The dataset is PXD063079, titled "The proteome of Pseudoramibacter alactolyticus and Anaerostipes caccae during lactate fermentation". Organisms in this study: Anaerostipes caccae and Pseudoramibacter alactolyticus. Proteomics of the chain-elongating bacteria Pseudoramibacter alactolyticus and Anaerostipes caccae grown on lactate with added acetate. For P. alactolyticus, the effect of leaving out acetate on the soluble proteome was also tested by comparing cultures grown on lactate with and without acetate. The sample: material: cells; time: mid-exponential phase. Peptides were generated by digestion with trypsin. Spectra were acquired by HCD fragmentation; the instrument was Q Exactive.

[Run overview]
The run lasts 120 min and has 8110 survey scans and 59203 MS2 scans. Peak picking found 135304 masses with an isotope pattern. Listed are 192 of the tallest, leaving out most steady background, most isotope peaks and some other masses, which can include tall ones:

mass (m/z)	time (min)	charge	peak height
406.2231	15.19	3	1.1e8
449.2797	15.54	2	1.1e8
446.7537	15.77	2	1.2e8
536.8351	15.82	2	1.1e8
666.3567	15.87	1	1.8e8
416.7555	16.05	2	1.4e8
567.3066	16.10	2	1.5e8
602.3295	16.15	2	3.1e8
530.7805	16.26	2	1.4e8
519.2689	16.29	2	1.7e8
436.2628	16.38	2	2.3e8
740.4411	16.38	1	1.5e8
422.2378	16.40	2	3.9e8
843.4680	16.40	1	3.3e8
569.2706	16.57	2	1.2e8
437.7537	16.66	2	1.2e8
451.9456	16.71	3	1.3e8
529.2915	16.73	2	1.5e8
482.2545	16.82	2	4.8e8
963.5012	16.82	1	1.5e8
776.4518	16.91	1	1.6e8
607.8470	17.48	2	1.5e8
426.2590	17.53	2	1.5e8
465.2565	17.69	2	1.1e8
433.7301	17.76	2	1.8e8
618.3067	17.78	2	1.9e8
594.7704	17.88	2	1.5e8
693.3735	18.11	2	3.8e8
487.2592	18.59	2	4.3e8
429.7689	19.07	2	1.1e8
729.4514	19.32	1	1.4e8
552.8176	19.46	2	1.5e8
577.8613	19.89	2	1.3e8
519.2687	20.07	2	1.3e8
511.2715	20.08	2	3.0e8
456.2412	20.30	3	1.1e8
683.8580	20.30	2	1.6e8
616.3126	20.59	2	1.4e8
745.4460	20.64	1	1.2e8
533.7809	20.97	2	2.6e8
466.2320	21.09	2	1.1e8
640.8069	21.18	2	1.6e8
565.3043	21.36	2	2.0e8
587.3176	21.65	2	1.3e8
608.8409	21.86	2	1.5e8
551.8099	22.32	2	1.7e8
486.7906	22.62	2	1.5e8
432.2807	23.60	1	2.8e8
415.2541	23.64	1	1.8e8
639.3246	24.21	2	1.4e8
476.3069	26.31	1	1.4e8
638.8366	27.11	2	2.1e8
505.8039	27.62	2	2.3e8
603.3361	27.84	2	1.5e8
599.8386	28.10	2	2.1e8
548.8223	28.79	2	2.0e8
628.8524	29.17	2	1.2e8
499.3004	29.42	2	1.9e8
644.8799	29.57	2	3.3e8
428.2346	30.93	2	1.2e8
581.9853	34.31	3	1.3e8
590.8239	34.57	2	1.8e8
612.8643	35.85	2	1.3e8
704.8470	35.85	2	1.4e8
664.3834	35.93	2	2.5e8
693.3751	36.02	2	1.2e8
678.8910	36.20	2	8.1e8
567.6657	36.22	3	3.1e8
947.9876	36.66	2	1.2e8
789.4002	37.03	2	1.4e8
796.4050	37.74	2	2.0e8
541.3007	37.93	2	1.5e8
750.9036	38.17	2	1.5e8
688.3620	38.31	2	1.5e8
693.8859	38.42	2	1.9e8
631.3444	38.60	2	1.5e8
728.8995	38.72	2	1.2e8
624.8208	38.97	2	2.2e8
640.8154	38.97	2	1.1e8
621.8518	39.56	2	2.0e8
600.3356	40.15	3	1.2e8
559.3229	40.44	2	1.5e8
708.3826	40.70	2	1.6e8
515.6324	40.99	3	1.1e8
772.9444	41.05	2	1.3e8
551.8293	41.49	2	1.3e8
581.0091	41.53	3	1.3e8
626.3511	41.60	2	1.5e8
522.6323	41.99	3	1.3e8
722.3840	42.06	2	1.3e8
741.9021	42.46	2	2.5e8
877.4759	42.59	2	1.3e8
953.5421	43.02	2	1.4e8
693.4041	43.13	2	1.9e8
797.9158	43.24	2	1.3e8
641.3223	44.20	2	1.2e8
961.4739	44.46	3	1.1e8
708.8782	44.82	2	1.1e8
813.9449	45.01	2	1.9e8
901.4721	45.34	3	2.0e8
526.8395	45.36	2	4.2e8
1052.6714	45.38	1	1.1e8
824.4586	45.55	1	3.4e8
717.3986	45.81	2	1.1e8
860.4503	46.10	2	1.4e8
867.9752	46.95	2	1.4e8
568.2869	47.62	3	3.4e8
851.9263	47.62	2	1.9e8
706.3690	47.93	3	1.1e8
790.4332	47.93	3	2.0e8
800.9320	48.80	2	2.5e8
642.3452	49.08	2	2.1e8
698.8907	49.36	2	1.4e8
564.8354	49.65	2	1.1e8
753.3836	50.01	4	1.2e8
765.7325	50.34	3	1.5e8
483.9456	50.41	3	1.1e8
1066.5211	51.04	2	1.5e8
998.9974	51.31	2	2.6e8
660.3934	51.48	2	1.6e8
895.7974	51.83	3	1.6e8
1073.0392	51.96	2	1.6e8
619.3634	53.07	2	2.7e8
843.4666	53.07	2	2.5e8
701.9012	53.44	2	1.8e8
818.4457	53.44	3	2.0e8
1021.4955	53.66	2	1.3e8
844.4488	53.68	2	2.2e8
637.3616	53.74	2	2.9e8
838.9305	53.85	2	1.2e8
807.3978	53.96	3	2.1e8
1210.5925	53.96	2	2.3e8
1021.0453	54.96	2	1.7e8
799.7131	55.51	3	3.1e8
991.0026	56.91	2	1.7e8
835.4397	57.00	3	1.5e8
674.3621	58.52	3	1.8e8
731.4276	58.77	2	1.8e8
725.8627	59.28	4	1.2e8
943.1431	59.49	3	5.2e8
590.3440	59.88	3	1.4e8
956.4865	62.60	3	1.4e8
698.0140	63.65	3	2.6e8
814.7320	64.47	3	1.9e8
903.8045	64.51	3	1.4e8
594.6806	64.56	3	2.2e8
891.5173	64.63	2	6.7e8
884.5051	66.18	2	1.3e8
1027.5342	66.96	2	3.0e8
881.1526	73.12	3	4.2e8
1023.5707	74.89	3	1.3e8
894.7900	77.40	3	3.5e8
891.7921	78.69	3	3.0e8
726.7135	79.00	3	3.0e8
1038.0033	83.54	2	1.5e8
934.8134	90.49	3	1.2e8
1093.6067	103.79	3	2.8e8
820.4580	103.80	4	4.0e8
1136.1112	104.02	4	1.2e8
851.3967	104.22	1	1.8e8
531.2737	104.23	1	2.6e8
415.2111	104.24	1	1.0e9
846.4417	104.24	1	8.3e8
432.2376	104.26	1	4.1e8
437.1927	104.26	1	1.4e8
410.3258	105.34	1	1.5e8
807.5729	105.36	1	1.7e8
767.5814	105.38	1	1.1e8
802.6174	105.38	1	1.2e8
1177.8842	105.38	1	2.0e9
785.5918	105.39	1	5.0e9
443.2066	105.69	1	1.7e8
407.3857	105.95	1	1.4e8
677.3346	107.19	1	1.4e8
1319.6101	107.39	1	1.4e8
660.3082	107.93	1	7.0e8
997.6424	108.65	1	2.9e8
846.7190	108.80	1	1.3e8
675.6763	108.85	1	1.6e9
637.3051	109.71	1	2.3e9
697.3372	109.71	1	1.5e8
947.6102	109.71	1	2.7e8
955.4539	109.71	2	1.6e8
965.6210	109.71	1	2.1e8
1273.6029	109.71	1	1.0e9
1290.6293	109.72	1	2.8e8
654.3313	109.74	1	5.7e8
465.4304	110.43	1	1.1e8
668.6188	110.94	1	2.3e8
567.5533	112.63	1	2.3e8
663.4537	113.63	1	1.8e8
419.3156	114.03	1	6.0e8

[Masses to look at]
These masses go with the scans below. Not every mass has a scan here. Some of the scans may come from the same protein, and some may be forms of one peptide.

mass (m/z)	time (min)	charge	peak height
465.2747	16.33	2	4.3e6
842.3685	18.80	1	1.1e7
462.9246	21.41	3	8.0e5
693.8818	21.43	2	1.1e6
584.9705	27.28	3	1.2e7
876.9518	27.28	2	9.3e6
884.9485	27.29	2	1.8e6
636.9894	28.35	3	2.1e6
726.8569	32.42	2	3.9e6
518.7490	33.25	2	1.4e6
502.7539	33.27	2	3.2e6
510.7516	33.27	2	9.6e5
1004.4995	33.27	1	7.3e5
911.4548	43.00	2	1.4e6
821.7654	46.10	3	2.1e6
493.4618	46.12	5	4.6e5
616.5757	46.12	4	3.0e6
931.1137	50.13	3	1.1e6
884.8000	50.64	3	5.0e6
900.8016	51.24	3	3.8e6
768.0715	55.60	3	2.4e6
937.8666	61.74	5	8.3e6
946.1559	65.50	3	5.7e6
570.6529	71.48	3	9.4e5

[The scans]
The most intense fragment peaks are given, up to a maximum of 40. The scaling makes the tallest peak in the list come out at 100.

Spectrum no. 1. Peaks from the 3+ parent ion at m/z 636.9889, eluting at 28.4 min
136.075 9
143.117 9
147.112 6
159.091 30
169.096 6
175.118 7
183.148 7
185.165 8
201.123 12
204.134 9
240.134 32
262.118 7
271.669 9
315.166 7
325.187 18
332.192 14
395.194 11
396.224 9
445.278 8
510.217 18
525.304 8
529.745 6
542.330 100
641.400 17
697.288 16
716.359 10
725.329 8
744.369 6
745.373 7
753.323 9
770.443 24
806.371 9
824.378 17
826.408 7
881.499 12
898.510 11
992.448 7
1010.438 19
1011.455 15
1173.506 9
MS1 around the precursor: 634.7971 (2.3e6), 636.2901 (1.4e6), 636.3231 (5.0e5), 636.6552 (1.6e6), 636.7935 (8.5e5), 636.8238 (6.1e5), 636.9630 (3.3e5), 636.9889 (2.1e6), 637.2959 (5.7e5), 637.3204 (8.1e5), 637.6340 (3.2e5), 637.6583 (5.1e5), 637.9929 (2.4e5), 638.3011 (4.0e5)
Matches: {"EKPPAEDGWQEVPLNAK isolated at M+1": "near certain, 99%"}
Matched peaks: 147.112 is y1+, 159.091 is W immonium, 169.096 is b3-H2O++, 201.123 is y2-NH3+, 240.134 is b2-H2O+, 271.669 is y5++, 315.166 is y3-NH3+, 325.187 is internal PLN, 332.192 is y3+, 395.194 is internal PPAE, 396.224 is internal PLNA, 445.278 is y4+, 510.217 is internal PPAED, 525.304 is y5-NH3+, 542.330 is y5+, 641.400 is y6+, 770.443 is y7+, 806.371 is b8-H2O+, 824.378 is b8+, 898.510 is y8+, 992.448 is b9-H2O+

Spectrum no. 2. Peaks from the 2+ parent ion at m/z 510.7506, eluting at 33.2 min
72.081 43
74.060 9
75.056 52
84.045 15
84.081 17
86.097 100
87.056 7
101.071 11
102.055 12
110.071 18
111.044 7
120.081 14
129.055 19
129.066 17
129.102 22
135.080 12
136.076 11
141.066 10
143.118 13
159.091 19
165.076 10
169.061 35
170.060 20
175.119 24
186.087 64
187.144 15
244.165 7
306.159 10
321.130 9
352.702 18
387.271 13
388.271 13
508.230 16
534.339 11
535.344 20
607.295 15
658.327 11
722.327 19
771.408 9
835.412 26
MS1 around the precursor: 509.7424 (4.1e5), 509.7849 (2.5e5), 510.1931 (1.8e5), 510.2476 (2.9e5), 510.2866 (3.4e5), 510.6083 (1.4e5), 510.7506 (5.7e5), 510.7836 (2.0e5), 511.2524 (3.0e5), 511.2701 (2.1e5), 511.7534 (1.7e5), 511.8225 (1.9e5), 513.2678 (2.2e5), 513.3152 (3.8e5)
Matches: {"GQLDVWM[+15.9949]R": "very likely, 95%"}
Matched peaks: 72.081 is V immonium, 84.045 is Q-NH3 immonium, 86.097 is L/I immonium, 101.071 is Q immonium, 159.091 is W immonium, 169.061 is b2-NH3+, 175.119 is y1+, 186.087 is b2+, 508.230 is y3+, 607.295 is y4+, 658.327 is y5-CH4SO+, 722.327 is y5+, 771.408 is y6-CH4SO+, 835.412 is y6+

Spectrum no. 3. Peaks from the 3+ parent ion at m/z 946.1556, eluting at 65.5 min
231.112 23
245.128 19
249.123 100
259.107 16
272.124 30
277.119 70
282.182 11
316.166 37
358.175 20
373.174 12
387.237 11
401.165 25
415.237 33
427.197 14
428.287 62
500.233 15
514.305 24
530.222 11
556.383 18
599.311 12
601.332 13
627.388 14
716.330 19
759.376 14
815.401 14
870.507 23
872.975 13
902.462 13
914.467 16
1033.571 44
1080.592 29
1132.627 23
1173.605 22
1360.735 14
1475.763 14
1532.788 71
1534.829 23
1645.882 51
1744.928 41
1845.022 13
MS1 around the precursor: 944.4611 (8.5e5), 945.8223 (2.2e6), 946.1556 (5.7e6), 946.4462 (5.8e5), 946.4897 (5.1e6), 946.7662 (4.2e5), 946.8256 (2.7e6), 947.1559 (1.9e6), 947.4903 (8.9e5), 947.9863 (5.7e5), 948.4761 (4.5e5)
Matches: {"EFVGDEPFAVVLGDDIVYNAEKPALK isolated at M+1": "very likely, 90%"}
Matched peaks: 245.128 is internal PF, 249.123 is a2+, 259.107 is b2-H2O+, 272.124 is internal VGD, 277.119 is b2+, 282.182 is internal PAL, 316.166 is internal PFA, 358.175 is b3-H2O+, 401.165 is internal VGDE, 428.287 is y4+, 514.305 is internal PFAVV, 530.222 is b5-H2O+, 556.383 is y5+, 627.388 is internal PFAVVL, 870.507 is y8+, 872.975 is y16++, 1033.571 is y9+, 1132.627 is y10+, 1360.735 is y12+, 1475.763 is y13+, 1532.788 is y14+, 1645.882 is y15+, 1744.928 is y16+

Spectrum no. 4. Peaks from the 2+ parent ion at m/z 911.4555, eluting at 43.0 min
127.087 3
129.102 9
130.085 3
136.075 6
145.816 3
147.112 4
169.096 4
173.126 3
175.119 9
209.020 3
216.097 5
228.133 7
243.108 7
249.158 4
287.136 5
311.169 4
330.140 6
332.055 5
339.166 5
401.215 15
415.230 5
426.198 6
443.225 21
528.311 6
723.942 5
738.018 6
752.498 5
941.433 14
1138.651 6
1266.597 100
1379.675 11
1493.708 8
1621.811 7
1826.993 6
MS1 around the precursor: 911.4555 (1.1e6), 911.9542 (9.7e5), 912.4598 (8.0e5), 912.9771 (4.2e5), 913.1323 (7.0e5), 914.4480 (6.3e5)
Matches: {"ISQNLPLDYTFEPER": "near certain, 99%"}
Matched peaks: 136.075 is Y immonium, 173.126 is a2+, 175.119 is y1+, 216.097 is internal SQ, 228.133 is internal NL, 243.108 is internal QN, 287.136 is y2-NH3+, 311.169 is b3-H2O+, 330.140 is internal SQN, 401.215 is y3+, 415.230 is a4+, 426.198 is b4-NH3+, 443.225 is b4+, 941.433 is y7+, 1266.597 is y10+, 1379.675 is y11+, 1493.708 is y12+, 1621.811 is y13+

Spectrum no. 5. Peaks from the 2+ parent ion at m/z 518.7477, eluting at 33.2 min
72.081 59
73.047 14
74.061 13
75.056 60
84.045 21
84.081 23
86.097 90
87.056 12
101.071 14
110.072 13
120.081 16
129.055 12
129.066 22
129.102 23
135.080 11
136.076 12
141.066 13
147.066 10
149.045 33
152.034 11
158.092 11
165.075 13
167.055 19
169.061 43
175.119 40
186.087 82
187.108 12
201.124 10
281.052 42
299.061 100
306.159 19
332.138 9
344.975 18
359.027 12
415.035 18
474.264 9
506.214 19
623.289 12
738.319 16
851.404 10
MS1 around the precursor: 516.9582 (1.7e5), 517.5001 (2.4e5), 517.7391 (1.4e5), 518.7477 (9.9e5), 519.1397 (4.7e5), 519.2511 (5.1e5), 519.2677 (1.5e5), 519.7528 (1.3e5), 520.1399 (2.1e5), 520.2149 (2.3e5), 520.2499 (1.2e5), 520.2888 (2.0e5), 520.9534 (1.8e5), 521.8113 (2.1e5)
Compared with scan 2, this peptide measures about 15.99 Da heavier. Shared peaks include scan 2's b2+ and y1+. Shifted by that mass: that scan's y4+ to 623.289, y5+ to 738.319, y6+ to 851.404.
Matches: {"GQLDVW[+31.9898]MR": "very likely, 85%"}
Matched peaks: 72.081 is V immonium, 84.045 is Q-NH3 immonium, 86.097 is L/I immonium, 101.071 is Q immonium, 158.092 is a2+, 169.061 is b2-NH3+, 175.119 is y1+, 186.087 is b2+, 306.159 is y2+, 506.214 is y3-H2O+, 623.289 is y4+, 738.319 is y5+, 851.404 is y6+

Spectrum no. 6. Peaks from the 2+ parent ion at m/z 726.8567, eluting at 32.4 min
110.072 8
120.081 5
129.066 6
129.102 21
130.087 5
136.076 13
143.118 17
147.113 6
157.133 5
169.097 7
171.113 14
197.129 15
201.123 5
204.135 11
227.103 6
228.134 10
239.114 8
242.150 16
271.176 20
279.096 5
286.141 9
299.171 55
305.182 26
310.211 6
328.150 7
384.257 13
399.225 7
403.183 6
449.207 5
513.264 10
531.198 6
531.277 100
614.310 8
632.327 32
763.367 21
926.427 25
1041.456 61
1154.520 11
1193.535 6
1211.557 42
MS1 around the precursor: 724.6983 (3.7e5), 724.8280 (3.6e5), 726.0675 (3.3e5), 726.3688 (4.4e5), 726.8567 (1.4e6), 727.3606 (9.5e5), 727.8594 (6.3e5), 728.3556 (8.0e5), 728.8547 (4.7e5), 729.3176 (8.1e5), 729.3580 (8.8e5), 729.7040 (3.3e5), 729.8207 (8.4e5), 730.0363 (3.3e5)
Matches: {"GAIGIDYMTPETGK": "near certain, 99%"}
Matched peaks: 129.066 is b2+, 129.102 is y1-H2O+, 130.087 is y1-NH3+, 136.076 is Y immonium, 143.118 is internal IG-CO, 147.113 is y1+, 171.113 is internal IG, 204.135 is y2+, 227.103 is internal PE, 242.150 is b3+, 271.176 is a4+, 279.096 is internal DY, 286.141 is internal GID, 299.171 is b4+, 305.182 is y3+, 328.150 is internal TPE, 399.225 is internal IGID, 513.264 is y5-H2O+, 531.277 is y5+, 614.310 is y6-H2O+, 632.327 is y6+, 763.367 is y7+, 926.427 is y8+, 1041.456 is y9+, 1211.557 is y11+

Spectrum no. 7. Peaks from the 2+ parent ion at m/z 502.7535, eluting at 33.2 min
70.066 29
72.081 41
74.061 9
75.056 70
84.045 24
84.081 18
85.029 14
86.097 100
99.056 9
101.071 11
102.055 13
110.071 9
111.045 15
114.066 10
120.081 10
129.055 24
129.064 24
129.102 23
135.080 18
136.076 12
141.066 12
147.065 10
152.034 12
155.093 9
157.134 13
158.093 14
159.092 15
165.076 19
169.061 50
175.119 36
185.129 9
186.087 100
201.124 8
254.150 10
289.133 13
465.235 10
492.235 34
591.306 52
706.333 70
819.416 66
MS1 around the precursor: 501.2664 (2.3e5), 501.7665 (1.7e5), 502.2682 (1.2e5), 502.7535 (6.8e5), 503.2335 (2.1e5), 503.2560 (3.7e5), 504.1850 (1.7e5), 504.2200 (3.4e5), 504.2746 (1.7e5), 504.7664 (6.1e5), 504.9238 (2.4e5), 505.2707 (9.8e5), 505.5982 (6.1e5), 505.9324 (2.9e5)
Compared with scan 2, this peptide measures about 15.99 Da lighter. Recurring here: scan 2's b2+ and y1+. Moved by the same mass: scan 2's y3+ to 492.235, y4+ to 591.306, y5+ to 706.333, y6+ to 819.416.
Matches: {"GQLDVWMR": "near certain, 99%"}
Matched peaks: 72.081 is V immonium, 84.045 is Q-NH3 immonium, 86.097 is L/I immonium, 101.071 is Q immonium, 158.093 is a2+, 159.092 is W immonium, 169.061 is b2-NH3+, 175.119 is y1+, 186.087 is b2+, 289.133 is y2-NH3+, 465.235 is y7-H2O++, 492.235 is y3+, 591.306 is y4+, 706.333 is y5+, 819.416 is y6+

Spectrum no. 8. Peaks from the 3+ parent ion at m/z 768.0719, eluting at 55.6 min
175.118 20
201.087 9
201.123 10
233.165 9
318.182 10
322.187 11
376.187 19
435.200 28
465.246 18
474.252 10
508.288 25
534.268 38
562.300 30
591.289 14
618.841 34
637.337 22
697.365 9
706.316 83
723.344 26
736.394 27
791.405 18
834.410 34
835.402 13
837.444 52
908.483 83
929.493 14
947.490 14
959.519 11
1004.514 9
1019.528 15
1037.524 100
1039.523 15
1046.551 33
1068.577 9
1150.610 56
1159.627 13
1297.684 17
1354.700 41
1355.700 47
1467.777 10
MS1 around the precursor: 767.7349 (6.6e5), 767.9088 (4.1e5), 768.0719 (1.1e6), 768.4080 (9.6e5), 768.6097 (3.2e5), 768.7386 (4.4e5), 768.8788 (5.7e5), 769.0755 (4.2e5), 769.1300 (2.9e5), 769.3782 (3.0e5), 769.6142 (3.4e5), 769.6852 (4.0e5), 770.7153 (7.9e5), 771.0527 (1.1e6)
Matches: {"RYDVGDKLGFLEATVEYGLR isolated at M+1": "near certain, 99%"}
Matched peaks: 175.118 is y1+, 201.087 is internal EA, 201.123 is internal TV, 318.182 is internal LGF, 435.200 is b3+, 465.246 is b8-H2O++, 474.252 is b8++, 508.288 is y4+, 534.268 is b4+, 591.289 is b5+, 637.337 is y5+, 697.365 is b12++, 706.316 is b6+, 736.394 is y6+, 834.410 is b7+, 837.444 is y7+, 908.483 is y8+, 929.493 is b8-H2O+, 947.490 is b8+, 1004.514 is b9+, 1019.528 is y9-H2O+, 1037.524 is y9+, 1150.610 is y10+, 1297.684 is y11+, 1354.700 is y12+, 1355.700 is y12+ M+1, 1467.777 is y13+

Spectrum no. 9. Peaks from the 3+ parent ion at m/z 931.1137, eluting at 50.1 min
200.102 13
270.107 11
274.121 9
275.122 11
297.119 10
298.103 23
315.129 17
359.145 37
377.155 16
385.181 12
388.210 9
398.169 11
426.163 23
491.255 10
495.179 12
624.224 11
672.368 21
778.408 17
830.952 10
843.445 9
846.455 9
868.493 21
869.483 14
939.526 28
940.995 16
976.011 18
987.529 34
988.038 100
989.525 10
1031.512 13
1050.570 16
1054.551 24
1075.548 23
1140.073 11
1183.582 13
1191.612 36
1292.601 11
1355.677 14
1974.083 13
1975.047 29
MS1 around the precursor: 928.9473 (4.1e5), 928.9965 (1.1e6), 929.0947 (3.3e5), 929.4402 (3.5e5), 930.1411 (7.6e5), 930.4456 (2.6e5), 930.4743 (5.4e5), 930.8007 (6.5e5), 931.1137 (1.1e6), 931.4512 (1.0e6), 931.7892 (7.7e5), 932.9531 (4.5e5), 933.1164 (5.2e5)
Matches: {"[-17.0265]-QDAQSEAQANLNALYHDAPVPEVTAR": "very likely, 90%"}
Matched peaks: 270.107 is a3+, 298.103 is b3+, 315.129 is internal DAQ, 385.181 is internal AQAN, 398.169 is a4+, 426.163 is b4+, 495.179 is b5-H2O+, 624.224 is b6-H2O+, 672.368 is y6+, 868.493 is y8+, 939.526 is y9+, 976.011 is y18++, 1031.512 is y19-NH3++, 1054.551 is y10+, 1075.548 is y20++, 1140.073 is y21++, 1183.582 is y22++, 1191.612 is y11+

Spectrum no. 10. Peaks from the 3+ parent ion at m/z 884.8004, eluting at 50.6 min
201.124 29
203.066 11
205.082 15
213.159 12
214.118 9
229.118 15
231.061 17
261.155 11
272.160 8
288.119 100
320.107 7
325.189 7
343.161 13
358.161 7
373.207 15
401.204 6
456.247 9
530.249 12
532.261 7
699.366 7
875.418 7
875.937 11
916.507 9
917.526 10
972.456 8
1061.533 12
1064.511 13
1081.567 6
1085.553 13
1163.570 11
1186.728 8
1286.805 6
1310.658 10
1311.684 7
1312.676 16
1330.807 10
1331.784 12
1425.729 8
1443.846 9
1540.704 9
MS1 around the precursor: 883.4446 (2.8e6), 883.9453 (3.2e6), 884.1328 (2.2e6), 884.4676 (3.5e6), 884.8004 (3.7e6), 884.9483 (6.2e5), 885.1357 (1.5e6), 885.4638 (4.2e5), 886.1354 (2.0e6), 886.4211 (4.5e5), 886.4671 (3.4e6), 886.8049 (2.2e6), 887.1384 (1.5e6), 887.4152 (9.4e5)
Matches: {"TADIEC[+57.0215]VGTVGVHGPIKLTAVIVDDA isolated at M+2": "very likely, 90%"}
Matched peaks: 205.082 is y2+, 272.160 is internal TAV, 288.119 is b3+, 320.107 is y3+, 358.161 is internal DIE, 373.207 is a4+, 401.204 is b4+, 530.249 is b5+, 532.261 is y5+, 916.507 is y9+

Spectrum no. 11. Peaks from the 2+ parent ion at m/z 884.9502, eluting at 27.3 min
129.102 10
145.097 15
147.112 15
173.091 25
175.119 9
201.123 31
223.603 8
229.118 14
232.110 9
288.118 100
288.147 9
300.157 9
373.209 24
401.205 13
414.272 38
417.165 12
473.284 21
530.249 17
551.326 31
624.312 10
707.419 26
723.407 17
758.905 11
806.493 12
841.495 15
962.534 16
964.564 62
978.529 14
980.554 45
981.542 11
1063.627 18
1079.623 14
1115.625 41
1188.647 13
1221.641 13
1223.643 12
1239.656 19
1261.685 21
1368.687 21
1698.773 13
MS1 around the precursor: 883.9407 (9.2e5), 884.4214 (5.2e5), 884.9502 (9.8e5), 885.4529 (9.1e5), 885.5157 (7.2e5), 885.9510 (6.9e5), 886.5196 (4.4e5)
Matches: no confident match

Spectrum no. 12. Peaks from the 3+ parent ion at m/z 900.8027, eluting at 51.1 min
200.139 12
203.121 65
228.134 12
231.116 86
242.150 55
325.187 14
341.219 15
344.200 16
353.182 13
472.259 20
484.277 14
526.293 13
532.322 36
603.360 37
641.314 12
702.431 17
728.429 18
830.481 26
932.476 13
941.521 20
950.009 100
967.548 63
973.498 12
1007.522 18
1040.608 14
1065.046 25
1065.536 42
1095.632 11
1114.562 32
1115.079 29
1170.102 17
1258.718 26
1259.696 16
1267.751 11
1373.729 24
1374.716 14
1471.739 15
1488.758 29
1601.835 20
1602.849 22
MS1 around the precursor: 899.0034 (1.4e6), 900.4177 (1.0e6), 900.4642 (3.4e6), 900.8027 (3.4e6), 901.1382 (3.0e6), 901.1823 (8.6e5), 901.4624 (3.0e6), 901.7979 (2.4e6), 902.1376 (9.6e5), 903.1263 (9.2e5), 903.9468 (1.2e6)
Matches: {"MVIQVDDPSLIDDYKHQVAPIFR isolated at M+1": "near certain, 99%"}
Matched peaks: 200.139 is internal QV-CO, 203.121 is a2+, 228.134 is internal QV, 231.116 is b2+, 242.150 is internal IQ, 341.219 is internal VIQ, 344.200 is b3+, 472.259 is b4+, 484.277 is y8++, 532.322 is y4+, 603.360 is y5+, 641.314 is internal PSLIDD, 702.431 is y6+, 830.481 is y7+, 950.009 is y16++, 967.548 is y8+, 1007.522 is y17++, 1065.046 is y18++, 1095.632 is y9+, 1114.562 is y19++, 1258.718 is y10+, 1373.729 is y11+, 1471.739 is y12-NH3+, 1488.758 is y12+, 1601.835 is y13+, 1602.849 is y13+ M+1

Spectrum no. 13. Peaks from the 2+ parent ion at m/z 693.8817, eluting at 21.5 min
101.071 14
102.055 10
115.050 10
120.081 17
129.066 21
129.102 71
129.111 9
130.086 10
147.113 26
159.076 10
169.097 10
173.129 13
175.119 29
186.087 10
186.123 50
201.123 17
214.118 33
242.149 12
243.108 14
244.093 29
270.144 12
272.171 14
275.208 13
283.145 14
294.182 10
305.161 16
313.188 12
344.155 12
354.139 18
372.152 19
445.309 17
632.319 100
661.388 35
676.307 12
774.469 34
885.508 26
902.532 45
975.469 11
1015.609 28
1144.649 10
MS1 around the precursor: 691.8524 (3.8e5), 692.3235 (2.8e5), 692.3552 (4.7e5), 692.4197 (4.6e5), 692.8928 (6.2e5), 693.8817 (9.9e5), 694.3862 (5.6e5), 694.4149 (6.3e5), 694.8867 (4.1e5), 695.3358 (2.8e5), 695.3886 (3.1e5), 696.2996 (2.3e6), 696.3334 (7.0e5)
Matches: {"GAGGEIQLTDGLKK": "near certain, 99%"}
Matched peaks: 101.071 is a2+, 102.055 is E immonium, 129.066 is b2+, 129.102 is y1-H2O+, 130.086 is y1-NH3+, 147.113 is y1+, 186.087 is b3+, 243.108 is b4+, 244.093 is internal GGE, 275.208 is y2+, 344.155 is a5+, 354.139 is b5-H2O+, 372.152 is b5+, 445.309 is y4+, 661.388 is y6+, 774.469 is y7+, 885.508 is y8-NH3+, 902.532 is y8+, 1015.609 is y9+, 1144.649 is y10+

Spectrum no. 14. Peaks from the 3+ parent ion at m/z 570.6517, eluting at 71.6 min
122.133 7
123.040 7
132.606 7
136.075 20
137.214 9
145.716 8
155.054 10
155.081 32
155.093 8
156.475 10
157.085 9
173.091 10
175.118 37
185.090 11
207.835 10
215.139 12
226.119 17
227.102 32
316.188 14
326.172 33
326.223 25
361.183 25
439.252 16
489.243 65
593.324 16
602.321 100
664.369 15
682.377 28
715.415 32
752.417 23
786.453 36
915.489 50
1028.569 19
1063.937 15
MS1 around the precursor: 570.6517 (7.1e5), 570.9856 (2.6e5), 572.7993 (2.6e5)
Matches: {"ATAPEVLIEAILQADR": "near certain, 99%"}
Matched peaks: 155.081 is b2-H2O+, 173.091 is b2+, 175.118 is y1+, 226.119 is b3-H2O+, 227.102 is internal PE, 326.172 is internal PEV, 361.183 is y3+, 439.252 is internal PEVL, 489.243 is y4+, 602.321 is y5+, 664.369 is b7-H2O+, 682.377 is b7+, 715.415 is y6+, 786.453 is y7+, 915.489 is y8+, 1028.569 is y9+

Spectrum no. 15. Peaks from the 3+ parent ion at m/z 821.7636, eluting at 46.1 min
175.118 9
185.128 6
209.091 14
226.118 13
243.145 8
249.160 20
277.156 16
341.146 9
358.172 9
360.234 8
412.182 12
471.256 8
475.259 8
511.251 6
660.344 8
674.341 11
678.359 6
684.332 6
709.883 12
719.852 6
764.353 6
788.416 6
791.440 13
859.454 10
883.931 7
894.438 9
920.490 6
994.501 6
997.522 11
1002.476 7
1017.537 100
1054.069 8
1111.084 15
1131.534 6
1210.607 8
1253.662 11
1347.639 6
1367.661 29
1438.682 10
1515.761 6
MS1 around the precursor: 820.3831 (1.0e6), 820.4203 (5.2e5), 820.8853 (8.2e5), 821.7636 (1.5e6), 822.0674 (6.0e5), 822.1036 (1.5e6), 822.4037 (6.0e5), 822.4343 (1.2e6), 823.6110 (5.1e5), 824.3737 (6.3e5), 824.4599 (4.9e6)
Matches: {"NKDIIINHFDHVPELEFNLR": "near certain, 99%"}
Matched peaks: 175.118 is y1+, 226.118 is b2-NH3+, 243.145 is b2+, 341.146 is b3-NH3+, 358.172 is b3+, 471.256 is b4+, 660.344 is y5-H2O+, 674.341 is b11++, 678.359 is y5+, 791.440 is y6+, 883.931 is y14++, 920.490 is y7+, 1017.537 is y8+, 1111.084 is y18++, 1210.607 is b10+, 1253.662 is y10+, 1515.761 is y12+

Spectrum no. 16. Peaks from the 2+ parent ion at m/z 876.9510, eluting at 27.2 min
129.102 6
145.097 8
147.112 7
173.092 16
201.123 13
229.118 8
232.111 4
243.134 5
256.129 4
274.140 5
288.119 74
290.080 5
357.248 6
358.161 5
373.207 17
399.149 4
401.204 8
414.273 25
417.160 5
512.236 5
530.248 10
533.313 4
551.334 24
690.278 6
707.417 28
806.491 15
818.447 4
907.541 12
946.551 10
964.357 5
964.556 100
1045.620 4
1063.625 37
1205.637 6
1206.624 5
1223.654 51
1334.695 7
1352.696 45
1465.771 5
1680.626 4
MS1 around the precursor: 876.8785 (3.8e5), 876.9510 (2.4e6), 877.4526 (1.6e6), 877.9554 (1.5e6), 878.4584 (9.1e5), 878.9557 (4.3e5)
Matches: {"TADIEC[+57.0215]VGTVGVHGPIK": "near certain, 99%"}
Matched peaks: 129.102 is y1-H2O+, 145.097 is a2+, 147.112 is y1+, 173.092 is b2+, 201.123 is internal TV, 229.118 is internal DI, 243.134 is internal IE, 288.119 is b3+, 290.080 is internal EC[+57.0215], 357.248 is y3+, 358.161 is internal DIE, 373.207 is a4+, 401.204 is b4+, 414.273 is y4+, 512.236 is b5-H2O+, 530.248 is b5+, 551.334 is y5+, 690.278 is b6+, 707.417 is y7+, 806.491 is y8+, 907.541 is y9+, 946.551 is y10-H2O+, 964.556 is y10+, 1045.620 is y11-H2O+, 1063.625 is y11+, 1205.637 is y12-H2O+, 1206.624 is y12-NH3+, 1223.654 is y12+, 1334.695 is y13-H2O+, 1352.696 is y13+, 1465.771 is y14+

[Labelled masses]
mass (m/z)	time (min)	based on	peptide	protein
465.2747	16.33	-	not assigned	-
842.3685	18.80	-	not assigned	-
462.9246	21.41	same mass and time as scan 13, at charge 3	GAGGEIQLTDGLKK	galU
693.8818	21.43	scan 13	GAGGEIQLTDGLKK	galU
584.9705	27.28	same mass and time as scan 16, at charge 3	TADIEC[+57.0215]VGTVGVHGPIK	LUD domain-containing protein (E6MKD6)
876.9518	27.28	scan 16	TADIEC[+57.0215]VGTVGVHGPIK	LUD domain-containing protein (E6MKD6)
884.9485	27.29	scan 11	not assigned	-
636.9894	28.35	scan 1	EKPPAEDGWQEVPLNAK isolated at M+1	DUF3862 domain-containing protein (E6MFR5)
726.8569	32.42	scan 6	GAIGIDYMTPETGK	DUF3862 domain-containing protein (E6MFR5)
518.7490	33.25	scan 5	GQLDVW[+31.9898]MR	DUF3862 domain-containing protein (E6MFR5)
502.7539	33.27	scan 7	GQLDVWMR	DUF3862 domain-containing protein (E6MFR5)
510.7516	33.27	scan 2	GQLDVWM[+15.9949]R	DUF3862 domain-containing protein (E6MFR5)
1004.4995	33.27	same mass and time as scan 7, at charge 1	GQLDVWMR	DUF3862 domain-containing protein (E6MFR5)
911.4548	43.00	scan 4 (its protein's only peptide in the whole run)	ISQNLPLDYTFEPER	YcxB-like C-terminal domain-containing protein (E6MH98) (rests on one peptide)
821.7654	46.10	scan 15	NKDIIINHFDHVPELEFNLR	galU
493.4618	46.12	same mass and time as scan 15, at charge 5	NKDIIINHFDHVPELEFNLR	galU
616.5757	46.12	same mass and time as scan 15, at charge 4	NKDIIINHFDHVPELEFNLR	galU
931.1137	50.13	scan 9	[-17.0265]-QDAQSEAQANLNALYHDAPVPEVTAR	DUF3862 domain-containing protein (E6MFR5)
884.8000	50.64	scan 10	TADIEC[+57.0215]VGTVGVHGPIKLTAVIVDDA isolated at M+2	LUD domain-containing protein (E6MKD6)
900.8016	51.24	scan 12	MVIQVDDPSLIDDYKHQVAPIFR isolated at M+1	DUF3862 domain-containing protein (E6MFR5)
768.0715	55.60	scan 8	RYDVGDKLGFLEATVEYGLR isolated at M+1	galU
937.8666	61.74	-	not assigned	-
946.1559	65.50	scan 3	EFVGDEPFAVVLGDDIVYNAEKPALK isolated at M+1	galU
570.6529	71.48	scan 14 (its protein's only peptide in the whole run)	ATAPEVLIEAILQADR	dhaD (rests on one peptide)

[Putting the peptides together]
- Scans 1, 2, 5, 6, 7, 9 and 12: 5 peptides of DUF3862 domain-containing protein (HMP0721_0826, E6MFR5). These scans cover residues 9-16, 47-60, 63-85 and 145-187 of its 359 residues.
- Scans 3, 8, 13 and 15: 4 peptides of UTP--glucose-1-phosphate uridylyltransferase (galU, E6MIH4). These scans cover residues 61-80, 120-145, 225-238 and 254-273 of its 290 residues.
- Scans 10 and 16: 2 peptides of LUD domain-containing protein (HMP0721_2472, E6MKD6). These scans cover residues 156-181 of its 181 residues.